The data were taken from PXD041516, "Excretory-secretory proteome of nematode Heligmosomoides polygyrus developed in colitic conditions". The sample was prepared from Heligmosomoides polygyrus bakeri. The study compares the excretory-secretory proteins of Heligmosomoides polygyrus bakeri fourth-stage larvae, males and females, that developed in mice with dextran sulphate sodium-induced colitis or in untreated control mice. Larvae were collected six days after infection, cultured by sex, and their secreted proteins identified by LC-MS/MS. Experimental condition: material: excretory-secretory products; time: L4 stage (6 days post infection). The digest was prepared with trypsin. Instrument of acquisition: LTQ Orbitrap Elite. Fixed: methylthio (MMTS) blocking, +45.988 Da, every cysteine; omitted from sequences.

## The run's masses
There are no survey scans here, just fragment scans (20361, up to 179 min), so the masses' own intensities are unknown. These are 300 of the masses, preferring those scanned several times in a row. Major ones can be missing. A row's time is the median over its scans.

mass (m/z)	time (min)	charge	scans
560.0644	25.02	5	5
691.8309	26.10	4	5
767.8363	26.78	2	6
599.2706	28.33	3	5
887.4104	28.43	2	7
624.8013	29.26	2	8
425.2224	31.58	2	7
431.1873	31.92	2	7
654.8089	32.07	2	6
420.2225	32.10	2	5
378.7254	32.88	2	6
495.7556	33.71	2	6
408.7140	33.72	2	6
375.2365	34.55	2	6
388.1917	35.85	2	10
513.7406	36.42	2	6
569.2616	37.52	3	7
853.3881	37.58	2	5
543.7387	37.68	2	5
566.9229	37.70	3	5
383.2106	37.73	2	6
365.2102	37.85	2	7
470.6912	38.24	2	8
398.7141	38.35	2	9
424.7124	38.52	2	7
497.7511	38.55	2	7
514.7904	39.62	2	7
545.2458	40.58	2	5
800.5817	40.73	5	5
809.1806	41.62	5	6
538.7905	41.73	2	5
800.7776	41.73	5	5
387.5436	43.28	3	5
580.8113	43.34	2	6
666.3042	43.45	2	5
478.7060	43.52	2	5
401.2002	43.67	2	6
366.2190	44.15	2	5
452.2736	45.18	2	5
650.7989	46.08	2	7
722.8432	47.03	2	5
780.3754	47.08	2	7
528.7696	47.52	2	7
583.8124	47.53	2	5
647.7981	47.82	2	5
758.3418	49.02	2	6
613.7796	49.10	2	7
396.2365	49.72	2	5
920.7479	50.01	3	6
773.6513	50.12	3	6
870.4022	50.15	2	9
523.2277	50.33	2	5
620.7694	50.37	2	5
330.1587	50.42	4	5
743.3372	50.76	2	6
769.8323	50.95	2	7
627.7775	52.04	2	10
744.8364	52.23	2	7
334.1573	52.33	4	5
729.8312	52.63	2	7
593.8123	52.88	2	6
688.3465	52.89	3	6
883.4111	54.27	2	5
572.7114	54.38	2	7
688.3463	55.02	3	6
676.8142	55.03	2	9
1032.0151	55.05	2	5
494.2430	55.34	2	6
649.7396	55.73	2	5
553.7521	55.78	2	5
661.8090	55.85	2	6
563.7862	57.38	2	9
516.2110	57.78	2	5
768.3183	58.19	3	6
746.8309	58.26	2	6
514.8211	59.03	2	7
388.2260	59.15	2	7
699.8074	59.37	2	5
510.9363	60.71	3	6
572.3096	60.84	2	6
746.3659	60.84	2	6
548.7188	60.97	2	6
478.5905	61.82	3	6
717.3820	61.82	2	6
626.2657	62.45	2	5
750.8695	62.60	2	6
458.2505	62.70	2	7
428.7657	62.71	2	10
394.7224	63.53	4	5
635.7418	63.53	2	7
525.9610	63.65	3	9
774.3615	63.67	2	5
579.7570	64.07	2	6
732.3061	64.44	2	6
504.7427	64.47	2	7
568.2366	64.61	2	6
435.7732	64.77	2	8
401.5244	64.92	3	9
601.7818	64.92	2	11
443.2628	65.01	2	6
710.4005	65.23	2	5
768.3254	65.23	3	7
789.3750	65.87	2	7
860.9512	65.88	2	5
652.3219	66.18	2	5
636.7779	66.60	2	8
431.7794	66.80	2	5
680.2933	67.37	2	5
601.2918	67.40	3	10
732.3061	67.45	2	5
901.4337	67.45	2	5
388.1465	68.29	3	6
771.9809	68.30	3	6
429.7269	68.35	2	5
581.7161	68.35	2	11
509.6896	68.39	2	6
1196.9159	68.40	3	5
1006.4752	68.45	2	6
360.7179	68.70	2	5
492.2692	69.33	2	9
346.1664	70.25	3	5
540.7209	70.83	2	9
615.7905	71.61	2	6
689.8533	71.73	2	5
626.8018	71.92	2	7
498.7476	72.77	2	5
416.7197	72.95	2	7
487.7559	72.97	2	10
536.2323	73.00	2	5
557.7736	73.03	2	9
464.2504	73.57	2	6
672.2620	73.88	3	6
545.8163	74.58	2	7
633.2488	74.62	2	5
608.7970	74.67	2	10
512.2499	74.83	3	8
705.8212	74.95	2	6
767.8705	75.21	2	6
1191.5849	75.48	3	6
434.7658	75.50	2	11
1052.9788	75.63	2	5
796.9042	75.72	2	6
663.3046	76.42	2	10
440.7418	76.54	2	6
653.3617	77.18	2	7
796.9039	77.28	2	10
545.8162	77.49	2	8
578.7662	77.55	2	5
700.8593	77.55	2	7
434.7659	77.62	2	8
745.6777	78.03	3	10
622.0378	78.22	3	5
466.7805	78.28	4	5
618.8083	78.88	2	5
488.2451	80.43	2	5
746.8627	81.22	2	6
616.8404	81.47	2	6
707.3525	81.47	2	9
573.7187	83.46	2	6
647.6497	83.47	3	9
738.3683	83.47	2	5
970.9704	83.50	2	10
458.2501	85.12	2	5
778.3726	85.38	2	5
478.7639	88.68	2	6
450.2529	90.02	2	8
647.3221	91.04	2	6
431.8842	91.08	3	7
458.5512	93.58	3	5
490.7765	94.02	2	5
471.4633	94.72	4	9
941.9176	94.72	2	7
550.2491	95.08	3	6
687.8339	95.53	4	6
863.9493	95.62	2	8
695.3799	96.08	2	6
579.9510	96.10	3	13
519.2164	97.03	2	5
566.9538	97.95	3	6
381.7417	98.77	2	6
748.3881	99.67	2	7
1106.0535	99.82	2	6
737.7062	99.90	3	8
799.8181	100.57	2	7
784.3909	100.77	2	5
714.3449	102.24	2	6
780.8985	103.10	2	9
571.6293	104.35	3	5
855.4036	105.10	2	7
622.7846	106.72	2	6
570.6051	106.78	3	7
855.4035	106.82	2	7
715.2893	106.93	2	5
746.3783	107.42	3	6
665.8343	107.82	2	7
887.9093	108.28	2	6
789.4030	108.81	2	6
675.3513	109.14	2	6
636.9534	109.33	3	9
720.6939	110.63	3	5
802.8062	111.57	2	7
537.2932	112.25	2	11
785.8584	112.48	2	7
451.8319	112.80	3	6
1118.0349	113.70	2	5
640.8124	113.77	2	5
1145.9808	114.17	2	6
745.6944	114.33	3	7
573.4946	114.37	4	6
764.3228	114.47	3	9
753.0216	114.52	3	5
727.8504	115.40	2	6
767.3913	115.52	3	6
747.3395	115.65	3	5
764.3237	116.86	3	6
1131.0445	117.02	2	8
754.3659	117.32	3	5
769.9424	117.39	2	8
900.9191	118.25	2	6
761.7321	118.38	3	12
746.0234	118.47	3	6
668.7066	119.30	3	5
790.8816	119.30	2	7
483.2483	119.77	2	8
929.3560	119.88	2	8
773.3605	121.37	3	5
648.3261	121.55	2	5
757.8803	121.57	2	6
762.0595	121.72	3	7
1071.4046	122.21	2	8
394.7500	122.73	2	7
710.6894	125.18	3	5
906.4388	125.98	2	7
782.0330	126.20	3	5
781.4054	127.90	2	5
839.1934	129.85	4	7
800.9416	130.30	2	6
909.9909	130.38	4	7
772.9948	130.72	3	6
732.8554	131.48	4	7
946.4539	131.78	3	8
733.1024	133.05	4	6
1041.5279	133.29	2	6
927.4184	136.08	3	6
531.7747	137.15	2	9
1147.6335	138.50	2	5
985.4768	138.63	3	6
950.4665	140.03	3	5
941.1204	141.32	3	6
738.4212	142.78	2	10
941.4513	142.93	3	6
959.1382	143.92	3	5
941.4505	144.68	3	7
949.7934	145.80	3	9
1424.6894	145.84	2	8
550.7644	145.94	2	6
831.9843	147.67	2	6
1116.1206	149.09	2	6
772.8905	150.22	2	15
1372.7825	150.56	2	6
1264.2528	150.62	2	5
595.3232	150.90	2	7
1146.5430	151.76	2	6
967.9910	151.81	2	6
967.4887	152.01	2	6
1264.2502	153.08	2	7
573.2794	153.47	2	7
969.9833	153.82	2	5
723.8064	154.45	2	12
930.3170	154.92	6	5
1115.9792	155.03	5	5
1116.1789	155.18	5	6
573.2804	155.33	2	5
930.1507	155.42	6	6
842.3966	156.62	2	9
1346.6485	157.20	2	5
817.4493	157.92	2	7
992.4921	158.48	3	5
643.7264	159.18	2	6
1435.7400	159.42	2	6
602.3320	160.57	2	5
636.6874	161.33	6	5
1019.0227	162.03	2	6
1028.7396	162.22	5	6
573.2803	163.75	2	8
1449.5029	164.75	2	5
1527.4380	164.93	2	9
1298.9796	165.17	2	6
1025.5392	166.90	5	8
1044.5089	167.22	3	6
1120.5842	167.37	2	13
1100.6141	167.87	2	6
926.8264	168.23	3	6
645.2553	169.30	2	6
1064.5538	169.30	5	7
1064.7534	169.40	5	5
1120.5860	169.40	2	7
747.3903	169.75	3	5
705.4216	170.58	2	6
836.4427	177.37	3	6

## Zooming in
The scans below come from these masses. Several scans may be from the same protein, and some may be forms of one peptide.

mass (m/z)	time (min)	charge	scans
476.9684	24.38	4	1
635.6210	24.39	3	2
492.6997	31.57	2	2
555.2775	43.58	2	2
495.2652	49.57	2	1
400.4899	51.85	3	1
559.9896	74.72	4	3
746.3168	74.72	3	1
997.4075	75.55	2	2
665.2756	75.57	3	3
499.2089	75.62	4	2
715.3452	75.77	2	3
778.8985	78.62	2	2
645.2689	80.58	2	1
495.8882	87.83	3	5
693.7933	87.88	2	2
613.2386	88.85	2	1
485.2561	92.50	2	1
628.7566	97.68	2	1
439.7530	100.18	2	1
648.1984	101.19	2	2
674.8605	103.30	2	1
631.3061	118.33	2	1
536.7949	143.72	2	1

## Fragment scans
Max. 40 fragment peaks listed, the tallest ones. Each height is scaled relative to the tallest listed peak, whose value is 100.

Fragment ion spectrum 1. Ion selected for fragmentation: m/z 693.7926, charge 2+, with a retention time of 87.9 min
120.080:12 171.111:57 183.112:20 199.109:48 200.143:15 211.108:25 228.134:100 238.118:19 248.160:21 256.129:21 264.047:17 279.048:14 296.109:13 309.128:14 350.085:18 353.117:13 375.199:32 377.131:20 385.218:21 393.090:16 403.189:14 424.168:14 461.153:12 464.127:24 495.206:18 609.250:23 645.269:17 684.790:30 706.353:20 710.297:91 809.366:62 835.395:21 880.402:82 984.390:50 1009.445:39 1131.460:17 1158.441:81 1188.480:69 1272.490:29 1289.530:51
Annotation: 248.160 [y2 +TK], 385.218 [y3 +H], 706.353 [y6 +SSF], 835.395 [y7 +E], 984.390 [y8 +C], 1131.460 [y9 +F], 1188.480 [y10 +G], 1289.530 [y11 +T], 645.269 [y11^2], 199.109 [b2 +PT], 256.129 [b3 +G], 238.118 [b3-H2O], 171.111 [a2], 228.134 [a3], 684.790 [parent-H2O^2], 279.048 [internal CE], 120.080 [F immonium]
Top candidate: PTGFCESSFHTK (0.99)

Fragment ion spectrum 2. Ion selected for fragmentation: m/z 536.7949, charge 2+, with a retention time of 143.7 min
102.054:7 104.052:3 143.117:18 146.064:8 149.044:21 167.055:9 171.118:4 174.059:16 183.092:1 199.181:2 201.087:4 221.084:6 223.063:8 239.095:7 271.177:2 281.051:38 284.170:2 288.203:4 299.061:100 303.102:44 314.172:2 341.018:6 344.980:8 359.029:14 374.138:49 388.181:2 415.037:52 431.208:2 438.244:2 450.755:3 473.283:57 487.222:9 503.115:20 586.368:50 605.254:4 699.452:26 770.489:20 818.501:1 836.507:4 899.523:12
Annotation: 288.203 [y2 +LR], 473.283 [y4 +GQ], 586.368 [y5 +I], 699.452 [y6 +L], 770.489 [y7 +A], 174.059 [b1 +(+42.01)-M], 303.102 [b2 +E], 374.138 [b3 +A], 487.222 [b4 +L], 271.177 [y2-NH3], 146.064 [a1], 201.087 [internal EA], 314.172 [internal EAL], 102.054 [E immonium], 104.052 [M immonium]
Top candidate: (+42.01)-MEALIGQLR (0.99)

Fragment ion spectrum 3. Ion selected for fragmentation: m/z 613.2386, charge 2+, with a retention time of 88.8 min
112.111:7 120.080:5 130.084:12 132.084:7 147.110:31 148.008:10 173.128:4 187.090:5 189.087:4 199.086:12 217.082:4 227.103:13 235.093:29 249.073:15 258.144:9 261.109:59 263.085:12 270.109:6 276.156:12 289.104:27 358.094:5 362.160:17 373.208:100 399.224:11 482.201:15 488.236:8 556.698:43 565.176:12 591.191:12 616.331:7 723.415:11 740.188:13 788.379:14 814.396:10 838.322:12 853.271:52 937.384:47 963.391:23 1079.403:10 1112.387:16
Annotation: none made
Top candidate: no reliable match

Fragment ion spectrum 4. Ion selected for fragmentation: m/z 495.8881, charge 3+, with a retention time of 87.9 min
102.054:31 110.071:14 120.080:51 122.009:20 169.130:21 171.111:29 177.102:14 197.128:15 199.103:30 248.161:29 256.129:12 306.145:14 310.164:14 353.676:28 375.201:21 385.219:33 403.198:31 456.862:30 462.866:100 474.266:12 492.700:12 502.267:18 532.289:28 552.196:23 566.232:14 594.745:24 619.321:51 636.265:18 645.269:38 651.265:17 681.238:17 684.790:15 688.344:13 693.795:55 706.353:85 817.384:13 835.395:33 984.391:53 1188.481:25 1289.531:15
Against scan 1, this peptide measures about 99.07 Da heavier. The peaks in common include that scan's y2, y3, y6, y7, y8, y10, y11 and y11^2.
Annotation: 248.161 [y2 +TK], 385.219 [y3 +H], 532.289 [y4 +F], 619.321 [y5 +S], 310.164 [y5^2], 706.353 [y6 +S], 353.676 [y6^2], 835.395 [y7 +E], 984.391 [y8 +C], 492.700 [y8^2], 566.232 [y9^2 +F], 1188.481 [y10 +G], 594.745 [y10^2], 1289.531 [y11 +T], 645.269 [y11^2], 693.795 [y12^2 +P], 462.866 [y12^3], 197.128 [b2 +VP], 502.267 [b5 +TGF], 651.265 [b6 +C], 688.344 [y6-H2O], 817.384 [y7-H2O], 636.265 [y11-H2O^2], 684.790 [y12-H2O^2], 256.129 [internal PTG], 306.145 [internal TGF], 403.198 [internal PTGF], 552.196 [internal PTGFC], 681.238 [internal PTGFCE], 102.054 [E immonium], 110.071 [H immonium], 120.080 [F immonium]
Top candidate: VPTGFCESSFHTK (0.99)

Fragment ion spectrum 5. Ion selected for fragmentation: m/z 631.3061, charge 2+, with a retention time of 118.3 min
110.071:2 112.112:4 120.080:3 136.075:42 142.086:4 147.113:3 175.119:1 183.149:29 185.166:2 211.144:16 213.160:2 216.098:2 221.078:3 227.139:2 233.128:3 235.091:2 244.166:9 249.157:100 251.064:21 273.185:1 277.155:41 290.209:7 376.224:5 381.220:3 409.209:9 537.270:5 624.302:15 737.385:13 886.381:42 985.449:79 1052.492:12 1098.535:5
Annotation: 147.113 [y1 +K], 409.209 [y3 +FD], 537.270 [y4 +Q], 624.302 [y5 +S], 737.385 [y6 +L], 886.381 [y7 +C], 985.449 [y8 +V], 1098.535 [y9 +I], 277.155 [b2 +YI], 376.224 [b3 +V], 249.157 [a2], 185.166 [internal IV-CO], 213.160 [internal IV], 216.098 [internal SQ], 120.080 [F immonium], 136.075 [Y immonium]
Top candidate: YIVCLSQFDK (0.90)

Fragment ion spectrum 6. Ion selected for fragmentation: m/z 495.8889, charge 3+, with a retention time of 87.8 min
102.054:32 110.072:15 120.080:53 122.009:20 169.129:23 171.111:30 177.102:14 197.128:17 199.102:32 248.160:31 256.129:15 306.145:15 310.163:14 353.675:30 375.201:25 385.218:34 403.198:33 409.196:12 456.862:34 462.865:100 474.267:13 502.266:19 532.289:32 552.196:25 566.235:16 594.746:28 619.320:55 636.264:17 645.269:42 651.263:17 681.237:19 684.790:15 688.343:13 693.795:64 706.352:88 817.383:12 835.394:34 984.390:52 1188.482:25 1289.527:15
The same precursor as scan 4 and at about the same time. Shared peaks include that scan's y8, y9^2, y10, y10^2, y11, y11^2, y12^2 and y12^3.
Annotation: 248.160 [y2 +TK], 385.218 [y3 +H], 532.289 [y4 +F], 619.320 [y5 +S], 310.163 [y5^2], 706.352 [y6 +S], 835.394 [y7 +E], 984.390 [y8 +C], 566.235 [y9^2 +F], 1188.482 [y10 +G], 594.746 [y10^2], 1289.527 [y11 +T], 645.269 [y11^2], 693.795 [y12^2 +P], 462.865 [y12^3], 197.128 [b2 +VP], 502.266 [b5 +TGF], 651.263 [b6 +C], 688.343 [y6-H2O], 817.383 [y7-H2O], 409.196 [y7-H2O^2], 636.264 [y11-H2O^2], 684.790 [y12-H2O^2], 256.129 [internal PTG], 306.145 [internal TGF], 403.198 [internal PTGF], 552.196 [internal PTGFC], 681.237 [internal PTGFCE], 102.054 [E immonium], 110.072 [H immonium], 120.080 [F immonium]
Top candidate: VPTGFCESSFHTK (0.99)

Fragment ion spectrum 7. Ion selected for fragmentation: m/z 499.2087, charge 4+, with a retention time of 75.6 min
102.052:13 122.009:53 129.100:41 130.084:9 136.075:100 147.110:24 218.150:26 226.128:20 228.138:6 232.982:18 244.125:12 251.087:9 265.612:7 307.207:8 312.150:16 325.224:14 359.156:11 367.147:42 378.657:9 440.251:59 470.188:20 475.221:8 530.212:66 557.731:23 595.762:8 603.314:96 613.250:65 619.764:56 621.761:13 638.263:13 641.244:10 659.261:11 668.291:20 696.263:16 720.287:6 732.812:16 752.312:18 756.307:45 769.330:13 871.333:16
Annotation: 218.150 [y2 +AK], 367.147 [y3 +C], 530.212 [y4 +Y], 265.612 [y4^2], 659.261 [y5 +E], 756.307 [y6 +P], 378.657 [y6^2], 871.333 [y7 +D], 557.731 [y9^2 +DK], 621.761 [y10^2 +Q], 696.263 [y11^2 +C], 325.224 [b3 +KPV], 440.251 [b4 +D], 603.314 [b5 +Y], 752.312 [b6 +C], 619.764 [b10^2], 668.291 [b11^2 +P], 732.812 [b12^2 +E], 130.084 [y1-NH3], 641.244 [y5-H2O], 613.250 [y10-NH3^2], 359.156 [internal DKD], 475.221 [internal PVDY], 136.075 [Y immonium]
Top candidate: KPVDYCQDKDPEYCAK (0.99)

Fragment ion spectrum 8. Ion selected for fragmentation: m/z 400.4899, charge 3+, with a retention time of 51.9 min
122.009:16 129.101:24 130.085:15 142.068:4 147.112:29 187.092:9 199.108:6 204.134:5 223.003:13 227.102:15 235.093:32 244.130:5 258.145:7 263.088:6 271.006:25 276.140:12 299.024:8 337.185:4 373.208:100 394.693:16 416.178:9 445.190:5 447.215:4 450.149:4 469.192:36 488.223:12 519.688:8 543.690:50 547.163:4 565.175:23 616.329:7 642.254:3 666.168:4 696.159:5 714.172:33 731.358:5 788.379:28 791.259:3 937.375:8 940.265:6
Annotation: 147.112 [y1 +K], 373.208 [y3 +PE], 616.329 [y5 +KD], 731.358 [y6 +D], 788.379 [y7 +G], 394.693 [y7^2], 937.375 [y8 +C], 469.192 [y8^2], 543.690 [y9^2 +C], 263.088 [b2 +LC], 129.101 [y1-H2O], 130.085 [y1-NH3], 258.145 [y2-H2O], 235.093 [a2], 199.108 [internal PE-CO], 227.102 [internal PE], 244.130 [internal DK], 416.178 [internal GDKD], 450.149 [internal CGDK]
Top candidate: LCCGDKDPEK (0.99)

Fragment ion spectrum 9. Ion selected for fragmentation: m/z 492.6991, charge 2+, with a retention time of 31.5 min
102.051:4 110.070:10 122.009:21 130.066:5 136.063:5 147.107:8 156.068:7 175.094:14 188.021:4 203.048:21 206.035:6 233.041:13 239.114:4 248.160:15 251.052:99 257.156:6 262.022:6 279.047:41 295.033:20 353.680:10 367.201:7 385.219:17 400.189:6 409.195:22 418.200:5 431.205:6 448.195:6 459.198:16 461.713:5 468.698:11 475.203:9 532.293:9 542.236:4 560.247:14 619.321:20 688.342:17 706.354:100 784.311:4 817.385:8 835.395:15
Relative to scan 1, this peptide measures about 402.19 Da lighter. Recurring here: that scan's y2, y3, y6 and y7.
Annotation: 248.160 [y2 +TK], 385.219 [y3 +H], 532.293 [y4 +F], 619.321 [y5 +S], 706.354 [y6 +S], 353.680 [y6^2], 835.395 [y7 +E], 418.200 [y7^2], 279.047 [b2 +CE], 688.342 [y6-H2O], 817.385 [y7-H2O], 409.195 [y7-H2O^2], 122.009 [a1], 251.052 [a2], 239.114 [internal HT], 459.198 [internal SSFH], 110.070 [H immonium]
Top candidate: CESSFHTK (0.99)

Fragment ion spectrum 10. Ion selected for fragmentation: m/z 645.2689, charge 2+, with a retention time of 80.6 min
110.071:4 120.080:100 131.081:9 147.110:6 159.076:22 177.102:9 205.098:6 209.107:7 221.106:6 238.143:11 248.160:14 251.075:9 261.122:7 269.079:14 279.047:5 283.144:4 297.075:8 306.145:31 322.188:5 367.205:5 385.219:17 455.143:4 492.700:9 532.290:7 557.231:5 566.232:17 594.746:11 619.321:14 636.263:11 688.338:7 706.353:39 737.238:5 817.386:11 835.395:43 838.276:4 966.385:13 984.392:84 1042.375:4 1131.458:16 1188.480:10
Against scan 1, the neutral mass is about 97.05 Da lighter. Shared peaks include scan 1's y2, y3, y6, y7, y8, y9 and y10. Moved by the same mass: that scan's b3 to 159.076 (b2 here).
Annotation: 147.110 [y1 +K], 248.160 [y2 +T], 385.219 [y3 +H], 532.290 [y4 +F], 619.321 [y5 +S], 706.353 [y6 +S], 835.395 [y7 +E], 984.392 [y8 +C], 492.700 [y8^2], 1131.458 [y9 +F], 566.232 [y9^2], 1188.480 [y10 +G], 594.746 [y10^2], 159.076 [b2 +TG], 306.145 [b3 +F], 455.143 [b4 +C], 1042.375 [b9], 367.205 [y3-H2O], 688.338 [y6-H2O], 817.386 [y7-H2O], 966.385 [y8-H2O], 557.231 [y9-H2O^2], 131.081 [a2], 636.263 [parent-H2O^2], 177.102 [internal GF-CO], 205.098 [internal GF], 269.079 [internal FC-CO], 279.047 [internal CE], 297.075 [internal FC], 110.071 [H immonium], 120.080 [F immonium]
Top candidate: TGFCESSFHTK (0.99)

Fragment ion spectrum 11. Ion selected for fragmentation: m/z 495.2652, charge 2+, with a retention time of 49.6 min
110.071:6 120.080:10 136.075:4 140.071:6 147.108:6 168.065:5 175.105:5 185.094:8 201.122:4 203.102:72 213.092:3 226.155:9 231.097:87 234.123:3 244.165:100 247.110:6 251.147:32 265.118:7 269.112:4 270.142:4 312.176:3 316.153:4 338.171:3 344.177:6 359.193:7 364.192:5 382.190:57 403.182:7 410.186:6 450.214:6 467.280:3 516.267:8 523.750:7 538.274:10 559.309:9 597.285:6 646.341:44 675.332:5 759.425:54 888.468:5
Annotation: 244.165 [y2 +PK], 359.193 [y3 +D], 559.309 [y5 +SI], 646.341 [y6 +S], 759.425 [y7 +I], 888.468 [y8 +E], 231.097 [b2 +TE], 226.155 [y2-H2O], 203.102 [a2], 201.122 [internal IS], 316.153 [internal SID], 403.182 [internal SSID]
Top candidate: TEISSIDPK (0.90)

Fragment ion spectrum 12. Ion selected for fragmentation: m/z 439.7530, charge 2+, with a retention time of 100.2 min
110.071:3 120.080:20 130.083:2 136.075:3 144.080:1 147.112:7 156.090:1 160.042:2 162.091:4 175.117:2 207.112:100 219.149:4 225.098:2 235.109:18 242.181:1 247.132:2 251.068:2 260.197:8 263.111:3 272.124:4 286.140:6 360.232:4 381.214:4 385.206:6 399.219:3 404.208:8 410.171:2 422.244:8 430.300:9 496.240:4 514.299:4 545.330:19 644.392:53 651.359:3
Annotation: 147.112 [y1 +K], 260.197 [y2 +L], 430.300 [y4 +GL], 545.330 [y5 +D], 644.392 [y6 +V], 235.109 [b2 +SF], 207.112 [a2], 272.124 [internal VDG], 286.140 [internal DGL], 385.206 [internal VDGL], 120.080 [F immonium]
Top candidate: SFVDGLLK (0.95)

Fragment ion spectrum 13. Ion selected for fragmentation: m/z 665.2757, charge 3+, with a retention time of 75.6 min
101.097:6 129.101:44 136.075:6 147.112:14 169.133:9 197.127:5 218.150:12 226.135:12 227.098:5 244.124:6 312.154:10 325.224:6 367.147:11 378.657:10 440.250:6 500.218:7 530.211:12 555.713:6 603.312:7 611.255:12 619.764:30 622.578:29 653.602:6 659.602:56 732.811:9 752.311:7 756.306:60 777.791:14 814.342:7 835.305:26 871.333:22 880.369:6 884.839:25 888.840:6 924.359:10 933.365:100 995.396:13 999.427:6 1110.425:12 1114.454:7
Same neutral mass as scan 7, in a different charge state and at about the same time. Shared peaks include scan 7's b10^2, b12^2, y2, y3, y4, y6, y6^2 and y7.
Annotation: 147.112 [y1 +K], 218.150 [y2 +A], 367.147 [y3 +C], 530.211 [y4 +Y], 756.306 [y6 +PE], 378.657 [y6^2], 871.333 [y7 +D], 999.427 [y8 +K], 500.218 [y8^2], 1114.454 [y9 +D], 777.791 [y12^2 +YCQ], 835.305 [y13^2 +D], 884.839 [y14^2 +V], 933.365 [y15^2 +P], 622.578 [y15^3], 325.224 [b3 +KPV], 440.250 [b4 +D], 603.312 [b5 +Y], 752.311 [b6 +C], 880.369 [b7 +Q], 995.396 [b8 +D], 619.764 [b10^2 +KD], 732.811 [b12^2 +PE], 814.342 [b13^2 +Y], 888.840 [b14^2 +C], 924.359 [b15^2 +A], 129.101 [y1-H2O], 611.255 [b10-NH3^2], 659.602 [parent-NH3^3], 169.133 [internal PV-CO], 197.127 [internal PV], 312.154 [internal PVD], 136.075 [Y immonium]
Top candidate: KPVDYCQDKDPEYCAK (0.99)

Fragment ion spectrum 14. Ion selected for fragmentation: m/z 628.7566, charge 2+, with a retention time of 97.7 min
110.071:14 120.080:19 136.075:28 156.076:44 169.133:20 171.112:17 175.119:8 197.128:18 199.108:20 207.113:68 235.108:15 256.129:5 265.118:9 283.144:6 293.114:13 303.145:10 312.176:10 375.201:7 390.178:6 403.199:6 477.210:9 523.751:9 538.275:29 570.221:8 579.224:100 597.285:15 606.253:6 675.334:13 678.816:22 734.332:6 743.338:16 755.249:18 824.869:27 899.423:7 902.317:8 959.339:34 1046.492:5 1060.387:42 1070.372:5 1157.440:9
Against scan 4, the neutral mass is about 229.14 Da lighter. Shared peaks include scan 4's b2. Shifted by that mass: that scan's y3 to 156.076 (y1 here), y4 to 303.145 (y2 here), y5 to 390.178 (y3 here), y6 to 477.210 (y4 here), y7 to 606.253 (y5 here).
Annotation: 156.076 [y1 +H], 303.145 [y2 +F], 390.178 [y3 +S], 477.210 [y4 +S], 606.253 [y5 +E], 755.249 [y6 +C], 902.317 [y7 +F], 959.339 [y8 +G], 1060.387 [y9 +T], 1157.440 [y10 +P], 579.224 [y10^2], 197.128 [b2 +VP], 570.221 [y10-H2O^2], 169.133 [a2], 171.112 [internal PT-CO], 199.108 [internal PT], 207.113 [internal SF-CO], 235.108 [internal SF], 256.129 [internal PTG], 403.199 [internal PTGF], 110.071 [H immonium], 120.080 [F immonium]
Top candidate: VPTGFCESSFH (0.99)

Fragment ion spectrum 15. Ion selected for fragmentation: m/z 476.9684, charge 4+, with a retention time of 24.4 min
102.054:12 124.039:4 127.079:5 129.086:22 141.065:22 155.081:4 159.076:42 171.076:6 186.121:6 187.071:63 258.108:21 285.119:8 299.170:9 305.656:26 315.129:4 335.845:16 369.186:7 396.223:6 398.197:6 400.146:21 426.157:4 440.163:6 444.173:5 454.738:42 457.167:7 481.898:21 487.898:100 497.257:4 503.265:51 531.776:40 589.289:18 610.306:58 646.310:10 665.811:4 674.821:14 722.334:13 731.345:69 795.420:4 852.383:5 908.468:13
Annotation: 497.257 [y5], 610.306 [y6 +P(+15.99)], 305.656 [y6^2], 795.420 [y8 +GK], 908.468 [y9 +P(+15.99)], 454.738 [y9^2], 503.265 [y10^2 +P], 335.845 [y10^3], 531.776 [y11^2 +G], 589.289 [y12^2 +D], 646.310 [y13^2 +N], 674.821 [y14^2 +G], 731.345 [y15^2 +P(+15.99)], 487.898 [y15^3], 187.071 [b2 +GE], 258.108 [b3 +A], 315.129 [b4 +G], 444.173 [b5 +E], 665.811 [y14-H2O^2], 722.334 [y15-H2O^2], 426.157 [b5-H2O], 159.076 [a2], 155.081 [internal GP], 171.076 [internal P(+15.99)G], 285.119 [internal P(+15.99)GN], 299.170 [internal P(+15.99)GK], 396.223 [internal PP(+15.99)GK], 400.146 [internal P(+15.99)GND], 457.167 [internal P(+15.99)GNDG], 102.054 [E immonium]
Top candidate: GEAGEP(+15.99)GNDGPP(+15.99)GKP(+15.99)GAHGR (0.90)

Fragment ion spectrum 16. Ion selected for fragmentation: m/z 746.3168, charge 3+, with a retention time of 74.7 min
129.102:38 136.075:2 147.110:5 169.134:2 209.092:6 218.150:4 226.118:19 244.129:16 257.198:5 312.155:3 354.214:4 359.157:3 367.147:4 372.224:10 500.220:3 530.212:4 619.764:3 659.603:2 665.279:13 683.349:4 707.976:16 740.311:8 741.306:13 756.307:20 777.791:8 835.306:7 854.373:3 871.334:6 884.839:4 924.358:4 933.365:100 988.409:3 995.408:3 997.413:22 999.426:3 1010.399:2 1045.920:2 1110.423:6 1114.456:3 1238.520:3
Against scan 7, the neutral mass is about 243.12 Da heavier. The peaks in common include scan 7's y2, y3, y4, y6 and y7. Shifted by that mass, divided by the ion's charge: that scan's b12^2 to 854.373 (b14^2 here), y6^2 to 500.220 (y8^2 here).
Annotation: 218.150 [y2 +AK], 367.147 [y3 +C], 530.212 [y4 +Y], 756.307 [y6 +PE], 871.334 [y7 +D], 999.426 [y8 +K], 500.220 [y8^2], 1114.456 [y9 +D], 777.791 [y12^2 +YCQ], 835.306 [y13^2 +D], 884.839 [y14^2 +V], 933.365 [y15^2 +P], 997.413 [y16^2 +K], 665.279 [y16^3], 707.976 [y17^3 +K], 244.129 [b2 +DK], 372.224 [b3 +K], 1238.520 [b10], 619.764 [b10^2], 854.373 [b14^2], 1010.399 [b16^2 +YC], 1045.920 [b17^2 +A], 129.102 [y1-H2O], 924.358 [y15-H2O^2], 988.409 [y16-H2O^2], 226.118 [b2-H2O], 354.214 [b3-H2O], 740.311 [parent-H2O^3], 257.198 [internal KK], 312.155 [internal PVD], 359.157 [internal DKD], 136.075 [Y immonium]
Top candidate: DKKPVDYCQDKDPEYCAK (0.99)

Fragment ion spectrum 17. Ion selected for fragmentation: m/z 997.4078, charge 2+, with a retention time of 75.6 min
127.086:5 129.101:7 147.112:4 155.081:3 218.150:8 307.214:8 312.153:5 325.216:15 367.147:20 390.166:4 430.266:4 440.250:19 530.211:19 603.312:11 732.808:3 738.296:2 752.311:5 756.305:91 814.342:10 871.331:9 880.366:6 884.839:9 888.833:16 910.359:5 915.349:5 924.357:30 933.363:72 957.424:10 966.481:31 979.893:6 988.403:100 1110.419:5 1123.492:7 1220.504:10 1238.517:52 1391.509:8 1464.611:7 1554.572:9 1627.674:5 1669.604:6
The same neutral mass as scan 13, at another charge and at about the same time. Shared peaks include scan 13's y1, y2, y3, y4, y6, y7, y14^2 and y15^2.
Annotation: 147.112 [y1 +K], 218.150 [y2 +A], 367.147 [y3 +C], 530.211 [y4 +Y], 756.305 [y6 +PE], 871.331 [y7 +D], 1391.509 [y11], 1554.572 [y12 +Y], 1669.604 [y13 +D], 884.839 [y14^2 +V], 933.363 [y15^2 +P], 440.250 [b4], 603.312 [b5 +Y], 752.311 [b6 +C], 880.366 [b7 +Q], 1123.492 [b9 +DK], 1238.517 [b10 +D], 1464.611 [b12 +PE], 732.808 [b12^2], 1627.674 [b13 +Y], 814.342 [b13^2], 888.833 [b14^2 +C], 924.357 [b15^2 +A], 129.101 [y1-H2O], 738.296 [y6-H2O], 307.214 [b3-H2O], 1220.504 [b10-H2O], 915.349 [b15-H2O^2], 988.403 [parent-H2O^2], 312.153 [internal PVD], 390.166 [internal PEY]
Top candidate: KPVDYCQDKDPEYCAK (0.99)

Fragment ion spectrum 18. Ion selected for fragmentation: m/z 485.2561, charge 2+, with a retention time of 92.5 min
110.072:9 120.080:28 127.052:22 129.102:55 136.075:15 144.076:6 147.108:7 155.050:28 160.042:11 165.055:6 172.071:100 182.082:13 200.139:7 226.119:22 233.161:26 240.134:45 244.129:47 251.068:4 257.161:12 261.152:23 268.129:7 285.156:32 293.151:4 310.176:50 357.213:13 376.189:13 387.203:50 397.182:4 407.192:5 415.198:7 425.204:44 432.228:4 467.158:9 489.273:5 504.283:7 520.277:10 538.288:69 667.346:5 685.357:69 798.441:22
Annotation: 182.082 [y1 +Y], 310.176 [y2 +K], 425.204 [y3 +D], 538.288 [y4 +L], 685.357 [y5 +F], 798.441 [y6 +L], 172.071 [b2 +GN], 285.156 [b3 +L], 432.228 [b4 +F], 293.151 [y2-NH3], 407.192 [y3-H2O], 520.277 [y4-H2O], 667.346 [y5-H2O], 268.129 [b3-NH3], 415.198 [b4-NH3], 144.076 [a2], 257.161 [a3], 244.129 [internal DK], 357.213 [internal LDK], 376.189 [internal FLD], 489.273 [internal LFLD], 504.283 [internal FLDK], 120.080 [F immonium], 136.075 [Y immonium]
Top candidate: GNLFLDKY (0.99)

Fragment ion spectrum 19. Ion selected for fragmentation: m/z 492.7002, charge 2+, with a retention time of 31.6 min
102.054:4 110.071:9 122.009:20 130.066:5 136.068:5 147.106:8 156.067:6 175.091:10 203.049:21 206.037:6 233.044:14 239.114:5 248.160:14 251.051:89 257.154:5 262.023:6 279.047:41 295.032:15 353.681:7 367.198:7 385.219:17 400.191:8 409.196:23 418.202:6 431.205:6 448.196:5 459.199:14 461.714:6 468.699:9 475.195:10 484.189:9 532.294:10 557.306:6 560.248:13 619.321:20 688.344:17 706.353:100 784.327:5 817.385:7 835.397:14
The same precursor as scan 9 and at about the same time. Shared peaks include scan 9's y2, y3, y4, y5, y6, y6^2, y7 and y7^2.
Annotation: 248.160 [y2 +TK], 385.219 [y3 +H], 532.294 [y4 +F], 619.321 [y5 +S], 706.353 [y6 +S], 353.681 [y6^2], 835.397 [y7 +E], 418.202 [y7^2], 279.047 [b2 +CE], 688.344 [y6-H2O], 817.385 [y7-H2O], 409.196 [y7-H2O^2], 122.009 [a1], 251.051 [a2], 484.189 [parent-NH3^2], 239.114 [internal HT], 459.199 [internal SSFH], 102.054 [E immonium], 110.071 [H immonium]
Top candidate: CESSFHTK (0.99)

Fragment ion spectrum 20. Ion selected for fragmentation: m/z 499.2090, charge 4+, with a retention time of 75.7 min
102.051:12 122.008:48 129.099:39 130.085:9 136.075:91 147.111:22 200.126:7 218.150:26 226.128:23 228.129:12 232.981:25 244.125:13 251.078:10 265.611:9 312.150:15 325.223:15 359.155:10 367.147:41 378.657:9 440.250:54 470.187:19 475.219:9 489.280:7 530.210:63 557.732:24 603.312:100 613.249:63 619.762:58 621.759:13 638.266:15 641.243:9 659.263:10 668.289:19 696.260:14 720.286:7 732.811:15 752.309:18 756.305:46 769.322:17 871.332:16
Same precursor as scan 7 and at about the same time. Shared peaks include scan 7's y4, y4^2, y6, y6^2, y7, y9^2, y10^2 and y11^2.
Annotation: 147.111 [y1 +K], 218.150 [y2 +A], 367.147 [y3 +C], 530.210 [y4 +Y], 265.611 [y4^2], 756.305 [y6 +PE], 378.657 [y6^2], 871.332 [y7 +D], 557.732 [y9^2 +DK], 621.759 [y10^2 +Q], 696.260 [y11^2 +C], 325.223 [b3 +KPV], 440.250 [b4 +D], 603.312 [b5 +Y], 752.309 [b6 +C], 619.762 [b10^2], 668.289 [b11^2 +P], 732.811 [b12^2 +E], 130.085 [y1-NH3], 641.243 [y5-H2O], 613.249 [y10-NH3^2], 359.155 [internal DKD], 475.219 [internal PVDY], 136.075 [Y immonium]
Top candidate: KPVDYCQDKDPEYCAK (0.99)

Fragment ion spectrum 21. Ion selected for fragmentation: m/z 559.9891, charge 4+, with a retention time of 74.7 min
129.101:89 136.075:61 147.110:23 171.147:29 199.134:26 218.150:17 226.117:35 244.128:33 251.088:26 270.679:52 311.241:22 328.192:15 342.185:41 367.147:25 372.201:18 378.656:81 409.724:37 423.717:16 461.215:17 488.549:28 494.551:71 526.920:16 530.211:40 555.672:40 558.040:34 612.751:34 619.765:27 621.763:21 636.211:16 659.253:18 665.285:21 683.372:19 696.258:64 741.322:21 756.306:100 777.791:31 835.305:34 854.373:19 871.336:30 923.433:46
Same neutral mass as scan 16, in a different charge state and at about the same time. The peaks in common include that scan's y2, y3, y4, y6, y7, y12^2, y13^2 and y16^3.
Annotation: 147.110 [y1 +K], 218.150 [y2 +A], 367.147 [y3 +C], 530.211 [y4 +Y], 659.253 [y5 +E], 756.306 [y6 +P], 378.656 [y6^2], 871.336 [y7 +D], 621.763 [y10^2 +QDK], 696.258 [y11^2 +C], 777.791 [y12^2 +Y], 835.305 [y13^2 +D], 665.285 [y16^3 +KPV], 244.128 [b2 +DK], 683.372 [b6], 423.717 [b7^2 +Y], 619.765 [b10^2 +CQD], 741.322 [b12^2 +KD], 494.551 [b12^3], 854.373 [b14^2 +PE], 129.101 [y1-H2O], 612.751 [y10-H2O^2], 226.117 [b2-H2O], 136.075 [Y immonium]
Top candidate: DKKPVDYCQDKDPEYCAK (0.99)

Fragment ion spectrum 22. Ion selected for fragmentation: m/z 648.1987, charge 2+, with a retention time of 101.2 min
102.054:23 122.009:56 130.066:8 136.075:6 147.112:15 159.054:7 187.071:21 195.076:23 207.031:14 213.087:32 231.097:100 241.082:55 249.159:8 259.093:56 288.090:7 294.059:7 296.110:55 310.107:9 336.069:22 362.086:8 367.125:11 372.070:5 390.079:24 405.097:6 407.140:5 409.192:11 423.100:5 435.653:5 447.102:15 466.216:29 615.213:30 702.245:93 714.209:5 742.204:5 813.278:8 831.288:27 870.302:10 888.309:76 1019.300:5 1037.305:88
Annotation: 147.112 [y1 +K], 296.110 [y2 +C], 409.192 [y3 +L], 466.216 [y4 +G], 615.213 [y5 +C], 702.245 [y6 +S], 831.288 [y7 +E], 888.309 [y8 +G], 1037.305 [y9 +C], 259.093 [b2 +EE], 813.278 [y7-H2O], 407.140 [y7-H2O^2], 870.302 [y8-H2O], 435.653 [y8-H2O^2], 1019.300 [y9-H2O], 241.082 [b2-H2O], 390.079 [b3-H2O], 447.102 [b4-H2O], 102.054 [a1], 231.097 [a2], 187.071 [internal GE], 294.059 [internal SCG], 336.069 [internal ECG], 423.100 [internal CGES]
Top candidate: EECGESCGLCK (0.99)

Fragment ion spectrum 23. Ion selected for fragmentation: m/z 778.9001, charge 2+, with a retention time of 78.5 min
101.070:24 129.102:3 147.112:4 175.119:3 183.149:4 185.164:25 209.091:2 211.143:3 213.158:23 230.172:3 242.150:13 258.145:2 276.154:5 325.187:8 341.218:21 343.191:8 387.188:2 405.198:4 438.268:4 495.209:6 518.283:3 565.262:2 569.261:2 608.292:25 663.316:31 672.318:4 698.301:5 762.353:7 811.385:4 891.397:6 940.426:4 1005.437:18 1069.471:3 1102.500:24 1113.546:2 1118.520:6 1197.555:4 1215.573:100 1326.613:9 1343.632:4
Annotation: 147.112 [y1 +K], 276.154 [y2 +E], 405.198 [y3 +E], 518.283 [y4 +I], 762.353 [y6 +DE], 891.397 [y7 +E], 1005.437 [y8 +N], 1118.520 [y9 +I], 1215.573 [y10 +P], 608.292 [y10^2], 1343.632 [y11 +Q], 672.318 [y11^2], 213.158 [b2 +VL], 341.218 [b3 +Q], 438.268 [b4 +P], 129.102 [y1-H2O], 258.145 [y2-H2O], 387.188 [y3-H2O], 1197.555 [y10-H2O], 1326.613 [y11-NH3], 663.316 [y11-H2O^2], 185.164 [a2], 183.149 [internal PI-CO], 211.143 [internal PI], 242.150 [internal LQ], 325.187 [internal PIN], 698.301 [internal PINEDE], 101.070 [Q immonium]
Top candidate: VLQPINEDEIEEK via the M+1 peak (0.99)

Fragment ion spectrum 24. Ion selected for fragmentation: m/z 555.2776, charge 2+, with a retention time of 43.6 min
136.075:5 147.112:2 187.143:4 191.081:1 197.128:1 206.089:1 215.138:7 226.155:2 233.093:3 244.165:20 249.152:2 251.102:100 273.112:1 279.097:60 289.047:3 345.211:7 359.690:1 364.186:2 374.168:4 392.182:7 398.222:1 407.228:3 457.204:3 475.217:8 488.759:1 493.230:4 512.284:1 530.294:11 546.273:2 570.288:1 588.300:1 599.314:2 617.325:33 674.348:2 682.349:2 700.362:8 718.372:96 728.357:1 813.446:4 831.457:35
Annotation: 147.112 [y1 +K], 244.165 [y2 +P], 345.211 [y3 +T], 530.294 [y5 +GQ], 617.325 [y6 +S], 718.372 [y7 +T], 359.690 [y7^2], 831.457 [y8 +I], 279.097 [b2 +DY], 392.182 [b3 +I], 493.230 [b4 +T], 226.155 [y2-H2O], 512.284 [y5-H2O], 599.314 [y6-H2O], 700.362 [y7-H2O], 813.446 [y8-H2O], 407.228 [y8-H2O^2], 488.759 [y9-H2O^2], 374.168 [b3-H2O], 475.217 [b4-H2O], 251.102 [a2], 364.186 [a3], 546.273 [parent-H2O^2], 187.143 [internal IT-CO], 197.128 [internal IT-H2O], 215.138 [internal IT], 136.075 [Y immonium]
Top candidate: DYITSGQTPK (0.99)

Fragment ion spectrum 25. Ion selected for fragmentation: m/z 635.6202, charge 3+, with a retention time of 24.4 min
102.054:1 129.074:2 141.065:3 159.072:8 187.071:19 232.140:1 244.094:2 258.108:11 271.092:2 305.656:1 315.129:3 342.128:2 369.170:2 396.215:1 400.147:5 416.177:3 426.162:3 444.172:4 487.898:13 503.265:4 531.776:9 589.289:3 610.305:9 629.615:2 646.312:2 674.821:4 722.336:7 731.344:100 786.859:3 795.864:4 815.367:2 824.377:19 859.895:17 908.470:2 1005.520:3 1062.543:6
The same neutral mass as scan 15, in a different charge state and at about the same time. Recurring here: scan 15's y6^2, y9, y10^2, y11^2, y12^2, y13^2, y14^2 and y15^2.
Annotation: 232.140 [y2 +GR], 610.305 [y6], 305.656 [y6^2], 908.470 [y9 +P(+15.99)GK], 1005.520 [y10 +P], 503.265 [y10^2], 1062.543 [y11 +G], 531.776 [y11^2], 589.289 [y12^2 +D], 646.312 [y13^2 +N], 674.821 [y14^2 +G], 731.344 [y15^2 +P(+15.99)], 795.864 [y16^2 +E], 824.377 [y17^2 +G], 859.895 [y18^2 +A], 187.071 [b2 +GE], 258.108 [b3 +A], 315.129 [b4 +G], 444.172 [b5 +E], 722.336 [y15-H2O^2], 786.859 [y16-H2O^2], 815.367 [y17-H2O^2], 426.162 [b5-H2O], 416.177 [a5], 629.615 [parent-H2O^3], 400.147 [internal P(+15.99)GND], 102.054 [E immonium]
Top candidate: GEAGEP(+15.99)GNDGPP(+15.99)GKP(+15.99)GAHGR (0.75)

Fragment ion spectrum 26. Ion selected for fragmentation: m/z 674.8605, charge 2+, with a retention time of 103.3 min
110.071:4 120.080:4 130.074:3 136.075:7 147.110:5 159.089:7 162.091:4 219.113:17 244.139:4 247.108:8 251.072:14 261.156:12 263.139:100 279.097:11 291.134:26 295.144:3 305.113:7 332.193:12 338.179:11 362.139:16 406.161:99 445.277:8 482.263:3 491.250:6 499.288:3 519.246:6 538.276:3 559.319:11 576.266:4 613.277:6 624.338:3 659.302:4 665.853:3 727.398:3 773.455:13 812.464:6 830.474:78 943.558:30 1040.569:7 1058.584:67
Annotation: 147.110 [y1 +K], 261.156 [y2 +N], 332.193 [y3 +A], 445.277 [y4 +L], 559.319 [y5 +N], 773.455 [y7 +TL], 830.474 [y8 +G], 943.558 [y9 +I], 1058.584 [y10 +D], 291.134 [b2 +(+26.02)-TY], 406.161 [b3 +D], 519.246 [b4 +I], 576.266 [b5 +G], 812.464 [y8-H2O], 1040.569 [y10-H2O], 659.302 [b6-H2O], 263.139 [a2], 491.250 [a4], 665.853 [parent-H2O^2], 279.097 [internal YD], 136.075 [Y immonium]
Top candidate: (+26.02)-TYDIGTLNLANK (0.70)

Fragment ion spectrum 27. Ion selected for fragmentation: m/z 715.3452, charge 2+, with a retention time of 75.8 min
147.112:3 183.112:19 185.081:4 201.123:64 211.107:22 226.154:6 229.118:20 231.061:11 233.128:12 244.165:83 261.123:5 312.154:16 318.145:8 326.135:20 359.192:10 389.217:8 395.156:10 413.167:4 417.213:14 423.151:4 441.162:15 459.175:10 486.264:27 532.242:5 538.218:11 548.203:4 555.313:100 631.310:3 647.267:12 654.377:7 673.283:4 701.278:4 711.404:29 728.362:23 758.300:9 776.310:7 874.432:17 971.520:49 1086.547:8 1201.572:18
Annotation: 147.112 [y1 +K], 244.165 [y2 +P], 359.192 [y3 +D], 555.313 [y5 +PV], 654.377 [y6 +V], 711.404 [y7 +G], 971.520 [y9 +PY], 486.264 [y9^2], 1086.547 [y10 +D], 1201.572 [y11 +D], 229.118 [b2 +EV], 459.175 [b4 +DD], 776.310 [b7 +PYG], 226.154 [y2-H2O], 211.107 [b2-H2O], 326.135 [b3-H2O], 441.162 [b4-H2O], 538.218 [b5-H2O], 701.278 [b6-H2O], 758.300 [b7-H2O], 201.123 [a2], 231.061 [internal DD], 233.128 [internal PY-CO], 261.123 [internal PY], 312.154 [internal PVD], 318.145 [internal PYG], 417.213 [internal PYGV]
Top candidate: EVDDPYGVPVDPK (0.99)

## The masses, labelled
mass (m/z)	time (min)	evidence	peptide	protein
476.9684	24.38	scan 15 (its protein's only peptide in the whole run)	GEAGEP(+15.99)GNDGPP(+15.99)GKP(+15.99)GAHGR	Col_cuticle_N domain-containing protein (A0A183FQU8) (rests on one peptide)
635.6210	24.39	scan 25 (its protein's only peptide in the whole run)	GEAGEP(+15.99)GNDGPP(+15.99)GKP(+15.99)GAHGR (uncertain)	Col_cuticle_N domain-containing protein (A0A183FQU8), if the peptide is right (rests on one peptide)
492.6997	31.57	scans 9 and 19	CESSFHTK	ShKT domain-containing protein (A0A183GSK1)
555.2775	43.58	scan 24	DYITSGQTPK	Transthyretin-like family protein (A0A183GUL4)
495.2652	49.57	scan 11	TEISSIDPK	Transthyretin-like family protein (A0A183GUL4)
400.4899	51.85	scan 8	LCCGDKDPEK	ShKT domain-containing protein (A0A183GSK1)
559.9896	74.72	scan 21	DKKPVDYCQDKDPEYCAK	ShKT domain-containing protein (A0A183GSK1)
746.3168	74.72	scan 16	DKKPVDYCQDKDPEYCAK	ShKT domain-containing protein (A0A183GSK1)
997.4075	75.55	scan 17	KPVDYCQDKDPEYCAK	ShKT domain-containing protein (A0A183GSK1)
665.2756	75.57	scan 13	KPVDYCQDKDPEYCAK	ShKT domain-containing protein (A0A183GSK1)
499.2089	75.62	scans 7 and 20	KPVDYCQDKDPEYCAK	ShKT domain-containing protein (A0A183GSK1)
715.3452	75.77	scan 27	EVDDPYGVPVDPK	ShKT domain-containing protein (A0A183GSK1)
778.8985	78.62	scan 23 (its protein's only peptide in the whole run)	VLQPINEDEIEEK via the M+1 peak	Rab3 GTPase-activating protein catalytic subunit (A0A183GHN0) (rests on one peptide)
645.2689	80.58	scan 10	TGFCESSFHTK	ShKT domain-containing protein (A0A183GSK1)
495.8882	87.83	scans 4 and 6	VPTGFCESSFHTK	ShKT domain-containing protein (A0A183GSK1)
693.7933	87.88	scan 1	PTGFCESSFHTK	ShKT domain-containing protein (A0A183GSK1)
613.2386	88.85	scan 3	unlabelled	-
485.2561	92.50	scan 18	GNLFLDKY	ShKT domain-containing protein (A0A183GSK1)
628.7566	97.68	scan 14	VPTGFCESSFH	ShKT domain-containing protein (A0A183GSK1)
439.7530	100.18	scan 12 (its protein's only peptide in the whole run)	SFVDGLLK	Glutaredoxin-1 (A0A183FDZ2) (rests on one peptide)
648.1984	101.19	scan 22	EECGESCGLCK	ShKT domain-containing protein (A0A183GSK1)
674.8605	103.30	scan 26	(+26.02)-TYDIGTLNLANK (uncertain)	Transthyretin-like family protein (A0A183GUL4), if the peptide is right
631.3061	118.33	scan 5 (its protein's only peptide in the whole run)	YIVCLSQFDK	DB domain-containing protein (A0A183GI53) (rests on one peptide)
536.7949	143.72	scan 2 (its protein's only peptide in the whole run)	(+42.01)-MEALIGQLR	Cysteine dioxygenase (A0A183FHL0) (rests on one peptide)

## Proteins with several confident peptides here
- Scans 1, 4, 6, 7, 8, 9, 10, 13, 14, 16, 17, 18, 19, 20, 21, 22 and 27: 11 peptides of ShKT domain-containing protein (HPBE_LOCUS25670, A0A183GSK1). These scans cover residues 23-40, 42-54, 67-76 and 99-130 of its 131 residues.
- Scans 11 and 24: 2 peptides of Transthyretin-like family protein (HPBE_LOCUS26383, A0A183GUL4). These scans cover residues 100-108 and 132-141 of its 164 residues. Scan 26 may belong here too.